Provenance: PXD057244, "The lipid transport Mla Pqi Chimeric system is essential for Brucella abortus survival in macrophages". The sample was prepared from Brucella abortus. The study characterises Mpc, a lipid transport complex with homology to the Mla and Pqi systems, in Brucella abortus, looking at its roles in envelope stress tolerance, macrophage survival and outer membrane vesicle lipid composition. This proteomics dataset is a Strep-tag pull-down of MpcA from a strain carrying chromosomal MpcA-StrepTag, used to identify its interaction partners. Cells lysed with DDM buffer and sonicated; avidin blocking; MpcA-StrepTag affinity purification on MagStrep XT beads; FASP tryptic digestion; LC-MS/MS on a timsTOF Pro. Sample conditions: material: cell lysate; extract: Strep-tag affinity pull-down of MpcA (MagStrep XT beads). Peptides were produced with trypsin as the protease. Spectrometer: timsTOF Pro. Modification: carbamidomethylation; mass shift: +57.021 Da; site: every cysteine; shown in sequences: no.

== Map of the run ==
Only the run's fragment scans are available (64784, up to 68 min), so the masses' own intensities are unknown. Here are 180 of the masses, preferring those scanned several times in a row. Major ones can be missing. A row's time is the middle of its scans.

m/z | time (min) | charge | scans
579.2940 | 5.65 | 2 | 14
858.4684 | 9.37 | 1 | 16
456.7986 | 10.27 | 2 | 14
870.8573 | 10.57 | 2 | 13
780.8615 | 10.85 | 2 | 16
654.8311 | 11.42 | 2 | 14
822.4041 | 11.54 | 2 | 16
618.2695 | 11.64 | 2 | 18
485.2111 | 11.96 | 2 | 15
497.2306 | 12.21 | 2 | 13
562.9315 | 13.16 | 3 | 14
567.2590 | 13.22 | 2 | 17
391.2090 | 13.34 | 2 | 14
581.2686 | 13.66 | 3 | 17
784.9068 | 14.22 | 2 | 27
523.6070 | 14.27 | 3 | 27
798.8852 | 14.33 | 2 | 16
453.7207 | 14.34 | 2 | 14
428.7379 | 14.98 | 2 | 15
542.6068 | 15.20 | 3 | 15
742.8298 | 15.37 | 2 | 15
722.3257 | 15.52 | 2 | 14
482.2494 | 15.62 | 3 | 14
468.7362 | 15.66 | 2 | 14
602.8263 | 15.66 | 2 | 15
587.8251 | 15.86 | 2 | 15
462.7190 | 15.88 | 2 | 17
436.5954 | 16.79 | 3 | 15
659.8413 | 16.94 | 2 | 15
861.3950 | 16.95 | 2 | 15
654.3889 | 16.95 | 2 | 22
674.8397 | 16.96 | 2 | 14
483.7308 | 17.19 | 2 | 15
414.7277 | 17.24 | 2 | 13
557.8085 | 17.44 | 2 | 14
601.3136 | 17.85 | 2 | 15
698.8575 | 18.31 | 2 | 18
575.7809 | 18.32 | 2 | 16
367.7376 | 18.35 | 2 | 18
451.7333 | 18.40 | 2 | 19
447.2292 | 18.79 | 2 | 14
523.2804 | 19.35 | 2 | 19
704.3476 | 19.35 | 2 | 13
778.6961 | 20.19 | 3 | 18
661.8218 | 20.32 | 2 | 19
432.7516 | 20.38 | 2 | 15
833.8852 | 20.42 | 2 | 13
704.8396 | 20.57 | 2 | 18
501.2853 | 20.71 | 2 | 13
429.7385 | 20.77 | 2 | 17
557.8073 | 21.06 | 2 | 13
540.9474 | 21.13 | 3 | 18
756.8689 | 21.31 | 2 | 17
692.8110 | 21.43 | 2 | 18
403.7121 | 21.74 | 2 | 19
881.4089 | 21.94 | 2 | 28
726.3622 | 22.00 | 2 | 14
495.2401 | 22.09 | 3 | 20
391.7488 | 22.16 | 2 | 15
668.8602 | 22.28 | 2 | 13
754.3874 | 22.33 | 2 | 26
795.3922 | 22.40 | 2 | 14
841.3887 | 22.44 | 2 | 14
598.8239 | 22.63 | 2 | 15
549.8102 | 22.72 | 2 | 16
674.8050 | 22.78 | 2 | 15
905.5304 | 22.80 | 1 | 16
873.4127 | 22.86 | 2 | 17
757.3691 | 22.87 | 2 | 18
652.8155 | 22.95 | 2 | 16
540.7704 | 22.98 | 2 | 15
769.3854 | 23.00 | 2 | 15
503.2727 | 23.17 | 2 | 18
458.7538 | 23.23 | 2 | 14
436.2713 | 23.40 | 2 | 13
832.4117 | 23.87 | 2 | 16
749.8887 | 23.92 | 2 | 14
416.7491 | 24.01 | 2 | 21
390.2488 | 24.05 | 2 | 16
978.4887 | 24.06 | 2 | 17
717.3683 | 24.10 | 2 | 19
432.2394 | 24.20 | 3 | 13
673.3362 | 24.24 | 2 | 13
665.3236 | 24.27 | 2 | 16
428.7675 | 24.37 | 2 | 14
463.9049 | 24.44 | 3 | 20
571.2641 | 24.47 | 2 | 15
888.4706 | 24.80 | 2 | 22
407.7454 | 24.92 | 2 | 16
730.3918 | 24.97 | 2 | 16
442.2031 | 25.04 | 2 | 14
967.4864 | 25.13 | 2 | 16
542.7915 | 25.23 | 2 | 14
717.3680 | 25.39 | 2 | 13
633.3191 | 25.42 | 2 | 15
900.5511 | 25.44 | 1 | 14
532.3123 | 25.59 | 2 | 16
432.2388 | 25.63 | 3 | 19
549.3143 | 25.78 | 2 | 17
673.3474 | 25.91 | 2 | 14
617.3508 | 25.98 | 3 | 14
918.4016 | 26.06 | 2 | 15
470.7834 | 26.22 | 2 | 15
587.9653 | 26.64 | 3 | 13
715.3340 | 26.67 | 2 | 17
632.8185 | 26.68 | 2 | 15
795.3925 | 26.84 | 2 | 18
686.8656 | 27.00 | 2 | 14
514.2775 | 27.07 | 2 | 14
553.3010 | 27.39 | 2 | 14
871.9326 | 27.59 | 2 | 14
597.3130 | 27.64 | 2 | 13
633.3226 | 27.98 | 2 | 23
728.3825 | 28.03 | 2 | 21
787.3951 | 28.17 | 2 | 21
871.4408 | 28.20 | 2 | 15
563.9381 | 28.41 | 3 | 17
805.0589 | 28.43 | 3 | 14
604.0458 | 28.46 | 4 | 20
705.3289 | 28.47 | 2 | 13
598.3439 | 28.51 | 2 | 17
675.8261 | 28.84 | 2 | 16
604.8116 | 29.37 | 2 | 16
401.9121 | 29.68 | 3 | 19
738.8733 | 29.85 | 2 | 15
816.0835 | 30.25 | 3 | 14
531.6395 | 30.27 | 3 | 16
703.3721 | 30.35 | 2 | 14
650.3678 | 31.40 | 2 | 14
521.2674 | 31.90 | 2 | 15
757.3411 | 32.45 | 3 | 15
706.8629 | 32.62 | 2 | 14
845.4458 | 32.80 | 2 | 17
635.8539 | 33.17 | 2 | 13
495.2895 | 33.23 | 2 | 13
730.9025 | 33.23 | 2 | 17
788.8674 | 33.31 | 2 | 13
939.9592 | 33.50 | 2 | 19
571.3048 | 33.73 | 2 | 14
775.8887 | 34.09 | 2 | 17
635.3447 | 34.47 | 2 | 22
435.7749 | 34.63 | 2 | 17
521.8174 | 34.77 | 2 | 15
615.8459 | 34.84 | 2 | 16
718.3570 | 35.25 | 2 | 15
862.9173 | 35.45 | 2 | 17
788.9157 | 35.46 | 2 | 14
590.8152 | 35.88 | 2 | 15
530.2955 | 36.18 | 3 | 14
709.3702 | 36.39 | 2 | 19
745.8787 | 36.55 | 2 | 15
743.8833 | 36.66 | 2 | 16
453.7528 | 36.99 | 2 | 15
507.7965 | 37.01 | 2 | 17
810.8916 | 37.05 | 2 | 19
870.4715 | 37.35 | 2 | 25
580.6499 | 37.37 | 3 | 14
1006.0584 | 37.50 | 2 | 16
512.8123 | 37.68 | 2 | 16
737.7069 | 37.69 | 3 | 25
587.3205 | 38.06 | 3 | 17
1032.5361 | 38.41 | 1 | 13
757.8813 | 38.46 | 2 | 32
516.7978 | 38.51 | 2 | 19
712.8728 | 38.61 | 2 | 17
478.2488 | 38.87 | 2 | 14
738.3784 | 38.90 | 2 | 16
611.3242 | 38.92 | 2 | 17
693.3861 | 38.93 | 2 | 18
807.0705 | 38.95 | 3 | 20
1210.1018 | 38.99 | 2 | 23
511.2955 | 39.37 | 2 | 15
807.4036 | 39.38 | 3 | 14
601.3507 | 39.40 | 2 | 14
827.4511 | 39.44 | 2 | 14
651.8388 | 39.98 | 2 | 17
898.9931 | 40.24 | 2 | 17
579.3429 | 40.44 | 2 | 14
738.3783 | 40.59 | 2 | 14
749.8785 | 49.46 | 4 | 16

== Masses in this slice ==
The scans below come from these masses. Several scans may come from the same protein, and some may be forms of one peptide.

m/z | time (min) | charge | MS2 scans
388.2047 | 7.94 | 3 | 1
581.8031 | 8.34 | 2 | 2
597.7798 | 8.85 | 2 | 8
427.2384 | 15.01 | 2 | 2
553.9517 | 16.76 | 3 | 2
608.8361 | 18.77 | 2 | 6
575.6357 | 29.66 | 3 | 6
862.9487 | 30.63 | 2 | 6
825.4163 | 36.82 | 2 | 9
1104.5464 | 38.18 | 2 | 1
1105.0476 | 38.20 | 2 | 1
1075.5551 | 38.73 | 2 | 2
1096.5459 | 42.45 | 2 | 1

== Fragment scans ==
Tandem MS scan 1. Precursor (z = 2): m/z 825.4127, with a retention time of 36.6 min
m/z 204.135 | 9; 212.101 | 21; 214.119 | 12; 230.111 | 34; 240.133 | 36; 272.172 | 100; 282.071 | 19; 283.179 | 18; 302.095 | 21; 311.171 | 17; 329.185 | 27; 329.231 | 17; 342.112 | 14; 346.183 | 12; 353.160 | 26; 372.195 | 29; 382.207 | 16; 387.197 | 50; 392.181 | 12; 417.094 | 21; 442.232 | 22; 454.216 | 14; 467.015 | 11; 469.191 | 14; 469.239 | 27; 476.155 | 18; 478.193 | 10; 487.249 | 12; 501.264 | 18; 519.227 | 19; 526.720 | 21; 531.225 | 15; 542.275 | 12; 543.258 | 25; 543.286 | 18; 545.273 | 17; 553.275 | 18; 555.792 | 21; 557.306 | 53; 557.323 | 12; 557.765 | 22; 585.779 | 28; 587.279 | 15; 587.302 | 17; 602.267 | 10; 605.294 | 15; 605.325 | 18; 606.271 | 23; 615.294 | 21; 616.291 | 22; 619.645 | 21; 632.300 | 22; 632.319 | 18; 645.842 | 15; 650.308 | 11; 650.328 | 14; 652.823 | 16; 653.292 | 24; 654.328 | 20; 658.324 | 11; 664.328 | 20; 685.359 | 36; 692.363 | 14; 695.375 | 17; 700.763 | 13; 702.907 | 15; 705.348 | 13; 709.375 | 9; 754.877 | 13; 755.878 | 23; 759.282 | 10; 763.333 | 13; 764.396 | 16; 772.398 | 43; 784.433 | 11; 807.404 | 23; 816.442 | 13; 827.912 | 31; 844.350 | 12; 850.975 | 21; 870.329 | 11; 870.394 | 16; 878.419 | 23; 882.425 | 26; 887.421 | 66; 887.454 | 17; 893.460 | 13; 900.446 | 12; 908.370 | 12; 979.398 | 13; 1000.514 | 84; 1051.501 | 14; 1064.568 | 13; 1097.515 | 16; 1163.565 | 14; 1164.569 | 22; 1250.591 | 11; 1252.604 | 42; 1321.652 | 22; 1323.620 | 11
Match: AASVASYLDSQGIDPR
Posterior probability: 99%
Explained peaks:
mz,ion
272.172,y2
387.197,y3
557.306,y5
685.359,y6
772.398,y7
887.421,y8
1000.514,y9
1163.565,y10
1250.591,y11
1321.652,y12
230.111,b3
329.185,b4
487.249,b6
650.308,b7
878.419,b9
870.394,y8-NH3
652.823,y12-NH3^2
212.101,b3-H2O
311.171,b4-H2O
382.207,b5-H2O
469.239,b6-H2O
632.300,b7-H2O
392.181,internal YLD

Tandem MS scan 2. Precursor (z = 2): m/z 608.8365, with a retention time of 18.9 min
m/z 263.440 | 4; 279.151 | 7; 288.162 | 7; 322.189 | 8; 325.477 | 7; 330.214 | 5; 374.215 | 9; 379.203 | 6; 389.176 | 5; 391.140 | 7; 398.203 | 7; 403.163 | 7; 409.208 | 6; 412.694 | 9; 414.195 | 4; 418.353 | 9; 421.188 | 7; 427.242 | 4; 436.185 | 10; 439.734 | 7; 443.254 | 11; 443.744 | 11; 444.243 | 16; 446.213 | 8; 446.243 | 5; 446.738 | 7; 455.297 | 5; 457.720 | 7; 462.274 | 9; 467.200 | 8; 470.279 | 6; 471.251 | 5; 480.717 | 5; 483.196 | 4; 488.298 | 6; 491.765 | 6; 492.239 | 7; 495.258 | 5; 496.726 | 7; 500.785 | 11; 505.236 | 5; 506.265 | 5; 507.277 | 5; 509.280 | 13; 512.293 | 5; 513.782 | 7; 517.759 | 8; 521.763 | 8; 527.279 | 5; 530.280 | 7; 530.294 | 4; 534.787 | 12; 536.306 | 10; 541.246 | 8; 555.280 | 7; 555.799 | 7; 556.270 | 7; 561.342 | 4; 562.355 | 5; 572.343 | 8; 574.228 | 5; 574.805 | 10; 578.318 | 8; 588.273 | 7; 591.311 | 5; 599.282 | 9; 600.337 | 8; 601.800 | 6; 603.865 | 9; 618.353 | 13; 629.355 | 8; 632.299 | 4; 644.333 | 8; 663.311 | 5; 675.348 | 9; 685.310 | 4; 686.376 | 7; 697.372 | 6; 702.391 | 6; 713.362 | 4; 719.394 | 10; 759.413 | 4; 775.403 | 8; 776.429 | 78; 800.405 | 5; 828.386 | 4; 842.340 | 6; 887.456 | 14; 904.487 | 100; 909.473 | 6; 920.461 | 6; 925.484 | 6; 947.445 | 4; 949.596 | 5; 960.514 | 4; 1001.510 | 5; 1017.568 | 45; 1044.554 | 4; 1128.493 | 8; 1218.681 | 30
Match: AQLQGTGVSVTR
Posterior probability: 99%
Explained peaks:
mz,ion
462.274,y4
561.342,y5
618.353,y6
719.394,y7
776.429,y8
904.487,y9
1017.568,y10
509.280,y10^2
600.337,y6-H2O
702.391,y7-NH3
759.413,y8-NH3
887.456,y9-NH3
443.744,y9-H2O^2

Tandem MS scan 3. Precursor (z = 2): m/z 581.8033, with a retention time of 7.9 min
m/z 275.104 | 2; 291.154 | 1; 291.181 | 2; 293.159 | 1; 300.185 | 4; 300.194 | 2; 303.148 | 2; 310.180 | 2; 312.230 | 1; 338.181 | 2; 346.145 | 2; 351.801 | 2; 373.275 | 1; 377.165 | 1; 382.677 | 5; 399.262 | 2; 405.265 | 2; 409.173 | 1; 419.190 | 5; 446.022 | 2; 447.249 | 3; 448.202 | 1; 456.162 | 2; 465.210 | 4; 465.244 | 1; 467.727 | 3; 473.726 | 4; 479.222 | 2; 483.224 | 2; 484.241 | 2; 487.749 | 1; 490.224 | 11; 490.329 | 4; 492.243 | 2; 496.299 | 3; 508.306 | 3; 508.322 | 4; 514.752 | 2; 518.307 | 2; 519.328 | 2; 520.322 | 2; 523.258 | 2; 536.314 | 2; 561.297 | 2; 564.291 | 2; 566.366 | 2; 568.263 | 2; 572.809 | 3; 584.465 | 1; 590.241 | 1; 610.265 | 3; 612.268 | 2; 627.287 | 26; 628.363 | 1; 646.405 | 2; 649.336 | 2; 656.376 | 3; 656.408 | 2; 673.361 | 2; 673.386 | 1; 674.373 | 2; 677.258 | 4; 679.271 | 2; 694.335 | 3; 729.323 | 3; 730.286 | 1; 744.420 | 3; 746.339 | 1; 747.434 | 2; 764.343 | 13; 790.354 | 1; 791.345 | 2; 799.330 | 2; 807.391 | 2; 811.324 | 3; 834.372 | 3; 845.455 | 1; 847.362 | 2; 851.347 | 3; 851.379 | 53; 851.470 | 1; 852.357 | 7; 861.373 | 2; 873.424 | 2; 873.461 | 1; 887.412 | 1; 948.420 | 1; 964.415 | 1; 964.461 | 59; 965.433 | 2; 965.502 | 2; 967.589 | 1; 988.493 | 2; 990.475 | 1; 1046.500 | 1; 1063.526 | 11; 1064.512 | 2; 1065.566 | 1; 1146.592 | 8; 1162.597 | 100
Match: VVLSHHAEDR
Posterior probability: 99%
Explained peaks:
mz,ion
419.190,y3
490.224,y4
627.287,y5
764.343,y6
382.677,y6^2
851.379,y7
964.461,y8
1063.526,y9
312.230,b3
399.262,b4
536.314,b5
673.386,b6
744.420,b7
873.461,b8
988.493,b9
610.265,y5-NH3
746.339,y6-H2O
473.726,y8-H2O^2
1046.500,y9-NH3
523.258,y9-H2O^2
518.307,b5-H2O
1162.597,precursor
300.194,internal VLS

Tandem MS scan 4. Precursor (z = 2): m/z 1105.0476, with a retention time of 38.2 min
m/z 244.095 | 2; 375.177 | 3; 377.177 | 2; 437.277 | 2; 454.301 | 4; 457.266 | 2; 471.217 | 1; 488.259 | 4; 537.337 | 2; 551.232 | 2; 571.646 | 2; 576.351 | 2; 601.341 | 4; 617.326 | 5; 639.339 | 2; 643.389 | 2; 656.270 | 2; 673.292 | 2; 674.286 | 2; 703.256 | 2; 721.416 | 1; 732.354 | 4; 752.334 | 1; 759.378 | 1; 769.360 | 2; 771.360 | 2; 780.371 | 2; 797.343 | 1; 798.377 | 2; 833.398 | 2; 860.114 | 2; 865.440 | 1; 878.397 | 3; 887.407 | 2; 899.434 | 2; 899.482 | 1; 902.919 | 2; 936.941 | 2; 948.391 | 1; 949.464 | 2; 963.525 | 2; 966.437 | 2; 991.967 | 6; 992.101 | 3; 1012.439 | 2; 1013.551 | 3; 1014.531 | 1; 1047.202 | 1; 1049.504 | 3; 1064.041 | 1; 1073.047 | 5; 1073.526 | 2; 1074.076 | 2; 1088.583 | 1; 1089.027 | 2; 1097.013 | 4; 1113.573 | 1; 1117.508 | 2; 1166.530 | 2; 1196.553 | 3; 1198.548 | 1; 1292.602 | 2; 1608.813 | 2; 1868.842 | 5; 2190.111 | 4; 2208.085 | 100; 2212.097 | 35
Match: IILNM[+15.9949]PSNITFDTDQDQVK as its M+1 isotope
Posterior probability: 80%
Next best: IILNM[+15.9949]PSN[+0.9840]ITFDTDQDQVK - 10%
Explained peaks, taking the likeliest candidate:
mz,ion
617.326,y5
732.354,y6
833.398,y7
1196.553,y10
1868.842,y16
454.301,b4
601.341,b5
899.482,b8
1292.602,y11-NH3
437.277,b4-NH3
537.337,b5-CH4SO
2208.085,precursor

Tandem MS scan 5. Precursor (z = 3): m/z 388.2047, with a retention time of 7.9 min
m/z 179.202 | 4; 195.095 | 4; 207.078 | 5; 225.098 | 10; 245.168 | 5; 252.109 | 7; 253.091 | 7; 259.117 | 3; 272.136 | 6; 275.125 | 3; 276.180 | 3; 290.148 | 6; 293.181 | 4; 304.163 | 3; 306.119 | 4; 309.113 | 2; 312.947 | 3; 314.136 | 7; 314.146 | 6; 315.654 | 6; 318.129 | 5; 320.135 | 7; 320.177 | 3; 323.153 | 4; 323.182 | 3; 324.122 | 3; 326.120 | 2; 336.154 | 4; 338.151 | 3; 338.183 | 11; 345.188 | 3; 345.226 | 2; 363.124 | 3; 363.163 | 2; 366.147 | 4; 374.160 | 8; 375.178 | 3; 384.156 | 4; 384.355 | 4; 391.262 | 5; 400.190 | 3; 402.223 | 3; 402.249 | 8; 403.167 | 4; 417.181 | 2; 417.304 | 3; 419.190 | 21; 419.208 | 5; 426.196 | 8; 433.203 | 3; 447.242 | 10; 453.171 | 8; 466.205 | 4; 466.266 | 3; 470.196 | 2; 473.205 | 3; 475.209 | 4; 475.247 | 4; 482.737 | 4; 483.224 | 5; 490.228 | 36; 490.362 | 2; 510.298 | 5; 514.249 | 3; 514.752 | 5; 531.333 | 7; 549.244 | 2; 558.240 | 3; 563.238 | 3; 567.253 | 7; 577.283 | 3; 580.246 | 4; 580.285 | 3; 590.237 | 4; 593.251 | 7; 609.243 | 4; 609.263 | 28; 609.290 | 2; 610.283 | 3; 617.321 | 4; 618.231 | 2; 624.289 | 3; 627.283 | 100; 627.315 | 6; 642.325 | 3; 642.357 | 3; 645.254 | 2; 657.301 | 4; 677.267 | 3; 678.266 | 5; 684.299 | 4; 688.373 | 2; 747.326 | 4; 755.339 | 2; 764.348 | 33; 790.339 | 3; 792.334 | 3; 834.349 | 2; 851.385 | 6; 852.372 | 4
The same neutral mass as scan 3, in a different charge state and at about the same time. The peaks in common include that scan's y3, y4, y5, y6 and y7.
Match: VVLSHHAEDR
Posterior probability: 99%
Explained peaks:
mz,ion
290.148,y2
419.190,y3
490.228,y4
627.283,y5
314.146,y5^2
764.348,y6
851.385,y7
426.196,y7^2
482.737,y8^2
272.136,y2-H2O
473.205,y4-NH3
609.290,y5-H2O
747.326,y6-NH3
374.160,y6-NH3^2
834.349,y7-NH3
417.181,y7-H2O^2
225.098,internal SH
275.125,internal HH
338.183,internal LSH
475.209,internal HHAE
475.247,internal LSHH

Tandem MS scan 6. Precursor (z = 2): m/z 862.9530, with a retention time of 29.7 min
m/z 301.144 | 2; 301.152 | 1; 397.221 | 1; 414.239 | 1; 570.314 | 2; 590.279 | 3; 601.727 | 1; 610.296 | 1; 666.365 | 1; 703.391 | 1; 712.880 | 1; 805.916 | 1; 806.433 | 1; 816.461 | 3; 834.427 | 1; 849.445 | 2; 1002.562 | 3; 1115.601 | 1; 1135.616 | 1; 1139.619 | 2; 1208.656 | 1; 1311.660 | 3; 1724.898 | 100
Match: GGSVIGDHSVILAGTGER
Posterior probability: 90%
Explained peaks:
mz,ion
816.461,y8
1002.562,y10
1139.619,y11
570.314,y11^2
1311.660,y13
712.880,y14^2
301.152,b4
414.239,b5
1135.616,b12
1724.898,precursor

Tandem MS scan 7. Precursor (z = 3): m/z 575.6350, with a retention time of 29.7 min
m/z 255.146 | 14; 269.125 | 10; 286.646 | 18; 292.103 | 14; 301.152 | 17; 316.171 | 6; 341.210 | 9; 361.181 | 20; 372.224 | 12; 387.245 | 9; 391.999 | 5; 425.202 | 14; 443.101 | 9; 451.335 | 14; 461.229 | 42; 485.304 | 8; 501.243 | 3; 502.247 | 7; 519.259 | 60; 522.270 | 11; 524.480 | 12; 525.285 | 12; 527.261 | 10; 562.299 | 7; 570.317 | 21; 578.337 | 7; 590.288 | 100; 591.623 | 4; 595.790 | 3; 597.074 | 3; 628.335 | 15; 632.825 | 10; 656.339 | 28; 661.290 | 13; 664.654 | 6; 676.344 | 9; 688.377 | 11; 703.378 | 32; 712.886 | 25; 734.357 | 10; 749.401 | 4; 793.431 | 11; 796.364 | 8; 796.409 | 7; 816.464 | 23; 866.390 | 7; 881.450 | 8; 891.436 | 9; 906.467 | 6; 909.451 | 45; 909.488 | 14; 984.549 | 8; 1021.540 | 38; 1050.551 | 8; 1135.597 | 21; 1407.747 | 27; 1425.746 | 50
The same neutral mass as scan 6, at another charge and at about the same time. Shared peaks include that scan's b4, b12, y8, y11^2 and y14^2.
Match: GGSVIGDHSVILAGTGER
Posterior probability: 90%
Explained peaks:
mz,ion
361.181,y3
519.259,y5
590.288,y6
703.378,y7
816.464,y8
570.317,y11^2
656.339,y13^2
712.886,y14^2
301.152,b4
909.451,b10
1135.597,b12
501.243,y5-H2O
286.646,y6-H2O^2
984.549,y10-H2O
1407.747,y14-NH3
891.436,b10-H2O
881.450,a10

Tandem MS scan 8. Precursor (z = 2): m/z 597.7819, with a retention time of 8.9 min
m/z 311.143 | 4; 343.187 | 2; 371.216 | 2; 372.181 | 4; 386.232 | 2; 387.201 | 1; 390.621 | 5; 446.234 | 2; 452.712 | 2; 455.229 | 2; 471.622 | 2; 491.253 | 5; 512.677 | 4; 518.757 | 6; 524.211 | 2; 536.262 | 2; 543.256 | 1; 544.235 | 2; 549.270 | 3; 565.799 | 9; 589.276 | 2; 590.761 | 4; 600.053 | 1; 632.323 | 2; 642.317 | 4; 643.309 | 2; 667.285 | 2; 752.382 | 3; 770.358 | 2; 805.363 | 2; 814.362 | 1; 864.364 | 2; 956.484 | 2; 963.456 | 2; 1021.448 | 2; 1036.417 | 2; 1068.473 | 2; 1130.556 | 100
Match: no confident match

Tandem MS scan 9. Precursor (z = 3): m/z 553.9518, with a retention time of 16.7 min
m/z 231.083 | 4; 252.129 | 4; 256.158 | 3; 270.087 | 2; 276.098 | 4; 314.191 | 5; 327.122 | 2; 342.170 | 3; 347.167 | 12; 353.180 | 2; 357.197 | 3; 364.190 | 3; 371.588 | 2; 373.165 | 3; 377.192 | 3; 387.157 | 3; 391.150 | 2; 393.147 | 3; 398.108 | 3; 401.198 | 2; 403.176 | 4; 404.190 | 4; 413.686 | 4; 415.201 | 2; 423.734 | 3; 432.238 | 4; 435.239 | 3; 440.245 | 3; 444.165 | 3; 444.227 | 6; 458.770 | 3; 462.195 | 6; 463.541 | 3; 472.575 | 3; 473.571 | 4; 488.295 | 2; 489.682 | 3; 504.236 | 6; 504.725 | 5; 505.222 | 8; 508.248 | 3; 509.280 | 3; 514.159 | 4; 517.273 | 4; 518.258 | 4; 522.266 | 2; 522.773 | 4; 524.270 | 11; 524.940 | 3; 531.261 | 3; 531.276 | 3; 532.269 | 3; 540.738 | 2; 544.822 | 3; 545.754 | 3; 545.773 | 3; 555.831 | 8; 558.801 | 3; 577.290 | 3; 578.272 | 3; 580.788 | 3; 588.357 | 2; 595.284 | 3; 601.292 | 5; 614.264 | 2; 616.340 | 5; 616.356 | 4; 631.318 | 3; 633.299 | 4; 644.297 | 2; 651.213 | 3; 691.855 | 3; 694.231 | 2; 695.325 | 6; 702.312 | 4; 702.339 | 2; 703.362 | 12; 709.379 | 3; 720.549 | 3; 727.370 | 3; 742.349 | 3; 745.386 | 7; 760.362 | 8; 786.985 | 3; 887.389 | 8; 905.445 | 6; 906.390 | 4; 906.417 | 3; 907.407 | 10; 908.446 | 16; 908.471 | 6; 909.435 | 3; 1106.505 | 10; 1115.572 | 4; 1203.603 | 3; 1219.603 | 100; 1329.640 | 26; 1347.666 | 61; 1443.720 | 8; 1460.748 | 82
Match: AQLQGTGVSVTRN[+0.9840]GDR
Posterior probability: 35%
Next best: other - 65%
Explained peaks:
mz,ion
347.167,y3
462.195,y4
905.445,y8
531.276,y10^2
1219.603,y12
1347.666,y13
1460.748,y14
702.312,y6-NH3
401.198,y7-NH3^2
522.266,y10-H2O^2
1443.720,y14-NH3

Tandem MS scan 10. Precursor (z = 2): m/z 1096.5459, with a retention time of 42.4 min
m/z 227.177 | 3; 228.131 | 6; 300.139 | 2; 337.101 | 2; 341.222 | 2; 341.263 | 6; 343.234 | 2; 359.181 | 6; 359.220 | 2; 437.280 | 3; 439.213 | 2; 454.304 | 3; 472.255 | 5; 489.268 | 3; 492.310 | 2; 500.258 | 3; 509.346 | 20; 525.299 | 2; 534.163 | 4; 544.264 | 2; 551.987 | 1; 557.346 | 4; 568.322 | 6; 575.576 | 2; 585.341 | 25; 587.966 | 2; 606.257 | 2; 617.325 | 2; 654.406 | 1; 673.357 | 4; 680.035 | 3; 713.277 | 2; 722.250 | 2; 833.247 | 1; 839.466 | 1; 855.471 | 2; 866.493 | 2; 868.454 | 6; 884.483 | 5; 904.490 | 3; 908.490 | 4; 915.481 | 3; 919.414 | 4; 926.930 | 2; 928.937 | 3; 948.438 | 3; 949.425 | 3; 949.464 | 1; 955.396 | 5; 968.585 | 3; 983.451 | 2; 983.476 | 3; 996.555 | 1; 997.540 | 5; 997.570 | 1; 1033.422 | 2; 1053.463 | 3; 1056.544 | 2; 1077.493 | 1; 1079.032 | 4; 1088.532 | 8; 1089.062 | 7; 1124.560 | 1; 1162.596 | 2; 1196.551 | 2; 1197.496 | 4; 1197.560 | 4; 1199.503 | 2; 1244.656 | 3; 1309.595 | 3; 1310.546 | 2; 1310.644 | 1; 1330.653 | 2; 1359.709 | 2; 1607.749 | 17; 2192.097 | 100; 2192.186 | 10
Match: IILNMPSNITFDTDQDQVK
Posterior probability: 99%
Explained peaks:
mz,ion
489.268,y4
617.325,y5
948.438,y8
1196.551,y10
1607.749,y14
926.930,y16^2
983.476,y17^2
227.177,b2
454.304,b4
585.341,b5
996.555,b9
1244.656,b11
1359.709,b12
1077.493,y9-H2O
437.280,b4-NH3
568.322,b5-NH3
557.346,a5
2192.097,precursor
341.222,internal ILN

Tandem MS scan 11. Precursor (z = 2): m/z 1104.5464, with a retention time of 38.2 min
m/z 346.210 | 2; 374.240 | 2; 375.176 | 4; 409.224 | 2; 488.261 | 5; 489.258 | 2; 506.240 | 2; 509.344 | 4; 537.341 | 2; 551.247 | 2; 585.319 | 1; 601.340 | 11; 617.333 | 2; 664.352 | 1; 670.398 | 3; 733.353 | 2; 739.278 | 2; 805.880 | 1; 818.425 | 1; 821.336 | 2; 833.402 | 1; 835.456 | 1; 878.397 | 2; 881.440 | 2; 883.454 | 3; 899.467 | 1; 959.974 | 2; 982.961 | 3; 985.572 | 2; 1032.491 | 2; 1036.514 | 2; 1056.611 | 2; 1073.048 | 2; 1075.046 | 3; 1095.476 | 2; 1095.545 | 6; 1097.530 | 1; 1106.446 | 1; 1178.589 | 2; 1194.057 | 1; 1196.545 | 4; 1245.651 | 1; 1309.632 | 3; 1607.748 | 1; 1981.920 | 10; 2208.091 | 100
Relative to scan 10, the neutral mass is about 16.00 Da heavier. Shared peaks include that scan's y5, y10 and y14. Shifted by that mass: that scan's b5 to 601.340.
Match: IILNM[+15.9949]PSNITFDTDQDQVK
Posterior probability: 99%
Explained peaks:
mz,ion
374.240,y3
617.333,y5
833.402,y7
1196.545,y10
1309.632,y11
1607.748,y14
1981.920,y17
601.340,b5
899.467,b8
982.961,y17-NH3^2
537.341,b5-CH4SO
1095.545,precursor-H2O^2
2208.091,precursor

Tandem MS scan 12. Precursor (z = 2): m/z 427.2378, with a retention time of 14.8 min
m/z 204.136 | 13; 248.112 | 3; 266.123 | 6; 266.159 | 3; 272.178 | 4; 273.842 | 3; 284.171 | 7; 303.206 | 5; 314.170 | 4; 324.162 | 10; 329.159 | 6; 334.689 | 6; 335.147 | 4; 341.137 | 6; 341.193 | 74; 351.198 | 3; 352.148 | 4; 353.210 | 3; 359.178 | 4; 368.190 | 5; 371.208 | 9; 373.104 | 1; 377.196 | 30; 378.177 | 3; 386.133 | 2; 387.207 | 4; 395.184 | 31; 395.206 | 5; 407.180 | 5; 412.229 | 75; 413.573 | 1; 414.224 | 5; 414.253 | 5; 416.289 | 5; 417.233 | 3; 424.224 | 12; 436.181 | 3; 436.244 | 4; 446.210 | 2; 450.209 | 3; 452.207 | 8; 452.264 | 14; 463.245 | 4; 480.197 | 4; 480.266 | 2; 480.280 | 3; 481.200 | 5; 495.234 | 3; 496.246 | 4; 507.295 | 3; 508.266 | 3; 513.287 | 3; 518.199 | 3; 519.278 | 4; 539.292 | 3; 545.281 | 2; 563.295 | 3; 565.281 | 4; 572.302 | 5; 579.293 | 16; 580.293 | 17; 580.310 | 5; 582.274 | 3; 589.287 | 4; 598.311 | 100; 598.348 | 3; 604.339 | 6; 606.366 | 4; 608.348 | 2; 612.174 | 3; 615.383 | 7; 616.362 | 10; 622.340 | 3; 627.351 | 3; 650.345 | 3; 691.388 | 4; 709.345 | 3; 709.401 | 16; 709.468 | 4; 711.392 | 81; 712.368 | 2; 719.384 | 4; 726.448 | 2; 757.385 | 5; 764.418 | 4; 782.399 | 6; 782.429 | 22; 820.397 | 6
Match: AALWAHGK
Posterior probability: 99%
Explained peaks:
mz,ion
204.136,y2
341.193,y3
412.229,y4
598.311,y5
711.392,y6
782.429,y7
513.287,b5
650.345,b6
324.162,y3-NH3
395.206,y4-NH3
266.123,internal AHG
371.208,internal ALW
395.184,internal WAH
452.207,internal WAHG
508.266,internal LWAH

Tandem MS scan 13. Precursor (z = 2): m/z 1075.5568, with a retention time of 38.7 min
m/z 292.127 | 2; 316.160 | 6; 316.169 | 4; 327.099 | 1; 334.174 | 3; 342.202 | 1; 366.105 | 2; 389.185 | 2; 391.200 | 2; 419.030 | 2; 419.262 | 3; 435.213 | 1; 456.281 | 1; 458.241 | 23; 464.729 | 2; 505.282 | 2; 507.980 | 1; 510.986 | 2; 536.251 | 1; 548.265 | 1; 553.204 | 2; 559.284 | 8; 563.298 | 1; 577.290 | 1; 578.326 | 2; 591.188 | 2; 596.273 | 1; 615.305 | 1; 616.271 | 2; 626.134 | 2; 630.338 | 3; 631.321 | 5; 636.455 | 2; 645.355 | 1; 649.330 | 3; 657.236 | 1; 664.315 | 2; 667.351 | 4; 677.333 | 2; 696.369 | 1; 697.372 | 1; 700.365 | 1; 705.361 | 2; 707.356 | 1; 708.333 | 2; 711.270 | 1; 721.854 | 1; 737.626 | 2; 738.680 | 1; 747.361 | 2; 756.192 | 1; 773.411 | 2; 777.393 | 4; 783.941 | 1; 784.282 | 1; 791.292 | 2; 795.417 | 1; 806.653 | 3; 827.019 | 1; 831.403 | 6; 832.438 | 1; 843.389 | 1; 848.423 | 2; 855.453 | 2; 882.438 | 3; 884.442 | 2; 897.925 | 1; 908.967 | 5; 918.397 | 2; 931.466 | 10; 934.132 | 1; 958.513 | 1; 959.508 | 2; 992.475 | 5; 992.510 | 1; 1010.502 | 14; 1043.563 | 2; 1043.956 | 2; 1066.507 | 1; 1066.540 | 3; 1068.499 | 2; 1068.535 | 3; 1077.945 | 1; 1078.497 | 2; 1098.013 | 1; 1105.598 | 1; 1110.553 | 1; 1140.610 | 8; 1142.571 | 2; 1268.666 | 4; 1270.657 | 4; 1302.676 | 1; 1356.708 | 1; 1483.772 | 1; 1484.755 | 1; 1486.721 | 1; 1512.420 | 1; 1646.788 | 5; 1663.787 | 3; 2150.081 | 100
Match: FSVIGYGASQPIVSNATPEGR
Posterior probability: 90%
Explained peaks:
mz,ion
458.241,y4
559.284,y5
831.403,y8
1043.563,y10
1140.610,y11
1268.666,y12
1483.772,y15
1646.788,y16
908.967,y18^2
958.513,y19^2
334.174,b3
667.351,b6
795.417,b8
882.438,b9
1010.502,b10
705.361,y14-NH3^2
316.169,b3-H2O
649.330,b6-H2O
777.393,b8-H2O
992.475,b10-H2O
1302.676,b13-NH3
1066.540,precursor-H2O^2
391.200,internal IGYG

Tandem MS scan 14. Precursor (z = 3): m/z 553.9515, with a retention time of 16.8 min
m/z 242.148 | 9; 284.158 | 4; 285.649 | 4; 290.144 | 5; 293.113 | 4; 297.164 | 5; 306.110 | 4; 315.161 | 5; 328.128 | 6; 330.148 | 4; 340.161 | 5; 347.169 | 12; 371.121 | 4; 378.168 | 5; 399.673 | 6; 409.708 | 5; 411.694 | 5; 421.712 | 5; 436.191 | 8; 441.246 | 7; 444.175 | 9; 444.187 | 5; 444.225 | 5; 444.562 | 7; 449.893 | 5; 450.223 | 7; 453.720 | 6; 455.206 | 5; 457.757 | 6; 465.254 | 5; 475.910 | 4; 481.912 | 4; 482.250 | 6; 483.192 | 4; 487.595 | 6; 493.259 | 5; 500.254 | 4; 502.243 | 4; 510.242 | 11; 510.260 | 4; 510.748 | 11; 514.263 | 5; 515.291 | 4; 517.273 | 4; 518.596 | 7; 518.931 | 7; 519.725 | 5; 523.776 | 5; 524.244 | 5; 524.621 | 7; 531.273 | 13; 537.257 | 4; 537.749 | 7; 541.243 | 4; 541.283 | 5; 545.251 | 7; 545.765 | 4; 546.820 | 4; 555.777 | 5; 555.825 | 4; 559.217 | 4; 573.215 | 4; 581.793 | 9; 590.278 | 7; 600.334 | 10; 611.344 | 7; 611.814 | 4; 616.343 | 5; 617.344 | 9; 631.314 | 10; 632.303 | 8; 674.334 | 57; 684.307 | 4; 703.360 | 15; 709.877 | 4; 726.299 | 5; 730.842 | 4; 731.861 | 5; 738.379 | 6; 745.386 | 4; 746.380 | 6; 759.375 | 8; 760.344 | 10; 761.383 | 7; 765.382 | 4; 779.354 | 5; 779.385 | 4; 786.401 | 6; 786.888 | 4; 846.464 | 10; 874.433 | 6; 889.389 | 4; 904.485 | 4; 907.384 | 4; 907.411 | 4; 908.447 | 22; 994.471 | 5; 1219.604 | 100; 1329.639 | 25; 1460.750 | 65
Match: AQLQGTGVSVTRN[+0.9840]GDR
Posterior probability: 90%
Explained peaks:
mz,ion
290.144,y2
347.169,y3
409.708,y7^2
531.273,y10^2
581.793,y11^2
1219.604,y12
674.334,y13^2
449.893,y13^3
1460.750,y14
441.246,b4
444.187,y4-H2O
444.225,y8-H2O^2
1329.639,y13-H2O
786.401,y15-NH3^2
738.379,b8-NH3

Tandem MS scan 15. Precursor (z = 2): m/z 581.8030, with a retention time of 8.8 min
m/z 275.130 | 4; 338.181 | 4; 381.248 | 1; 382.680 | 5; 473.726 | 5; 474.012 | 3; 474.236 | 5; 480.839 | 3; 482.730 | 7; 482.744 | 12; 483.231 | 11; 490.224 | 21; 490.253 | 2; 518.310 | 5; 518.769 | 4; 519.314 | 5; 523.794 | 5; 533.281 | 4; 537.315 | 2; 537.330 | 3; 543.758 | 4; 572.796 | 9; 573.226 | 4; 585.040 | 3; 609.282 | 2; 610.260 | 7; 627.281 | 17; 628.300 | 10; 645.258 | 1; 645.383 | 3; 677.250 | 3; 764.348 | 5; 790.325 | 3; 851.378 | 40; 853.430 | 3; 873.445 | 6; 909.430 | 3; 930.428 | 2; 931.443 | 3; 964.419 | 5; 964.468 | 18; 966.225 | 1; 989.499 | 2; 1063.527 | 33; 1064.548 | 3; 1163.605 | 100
Same precursor as scan 3. The peaks in common include that scan's b8, y4, y5, y6, y6^2, y7, y8 and y9.
Match: VVLSHHAEDR
Posterior probability: 99%
Explained peaks:
mz,ion
490.224,y4
627.281,y5
764.348,y6
382.680,y6^2
851.378,y7
964.468,y8
482.730,y8^2
1063.527,y9
873.445,b8
609.282,y5-H2O
610.260,y5-NH3
473.726,y8-H2O^2
381.248,b4-H2O
518.310,b5-H2O
572.796,precursor-H2O^2
338.181,internal LSH

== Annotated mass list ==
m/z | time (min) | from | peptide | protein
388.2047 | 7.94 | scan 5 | VVLSHHAEDR | dapB
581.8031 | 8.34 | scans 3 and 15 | VVLSHHAEDR | dapB
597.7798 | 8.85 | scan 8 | no label | -
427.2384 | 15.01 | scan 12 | AALWAHGK | dapB
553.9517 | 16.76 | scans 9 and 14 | AQLQGTGVSVTRN[+0.9840]GDR | OmpA family protein (Q57CT7)
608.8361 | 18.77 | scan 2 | AQLQGTGVSVTR | OmpA family protein (Q57CT7)
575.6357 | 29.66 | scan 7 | GGSVIGDHSVILAGTGER | dapB
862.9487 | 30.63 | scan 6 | GGSVIGDHSVILAGTGER | dapB
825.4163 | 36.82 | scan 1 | AASVASYLDSQGIDPR | OmpA family protein (Q57CT7)
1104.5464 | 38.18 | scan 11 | IILNM[+15.9949]PSNITFDTDQDQVK | OmpA family protein (Q57CT7)
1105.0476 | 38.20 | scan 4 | IILNM[+15.9949]PSNITFDTDQDQVK as its M+1 isotope (uncertain) | OmpA family protein (Q57CT7)
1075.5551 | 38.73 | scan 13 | FSVIGYGASQPIVSNATPEGR | OmpA family protein (Q57CT7)
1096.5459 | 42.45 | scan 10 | IILNMPSNITFDTDQDQVK | OmpA family protein (Q57CT7)

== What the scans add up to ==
- Scans 1, 2, 4, 10, 11, 13 and 14: 5 peptides of OmpA family protein (BruAb1_1209, Q57CT7). These scans cover residues 88-122, 167-182 and 184-204 of its 220 residues. Scan 9 may belong here too.
- Scans 3, 5, 6, 7, 12 and 15: 3 peptides of 4-hydroxy-tetrahydrodipicolinate reductase (dapB, Q576R4). These scans cover residues 209-236 and 246-253 of its 268 residues.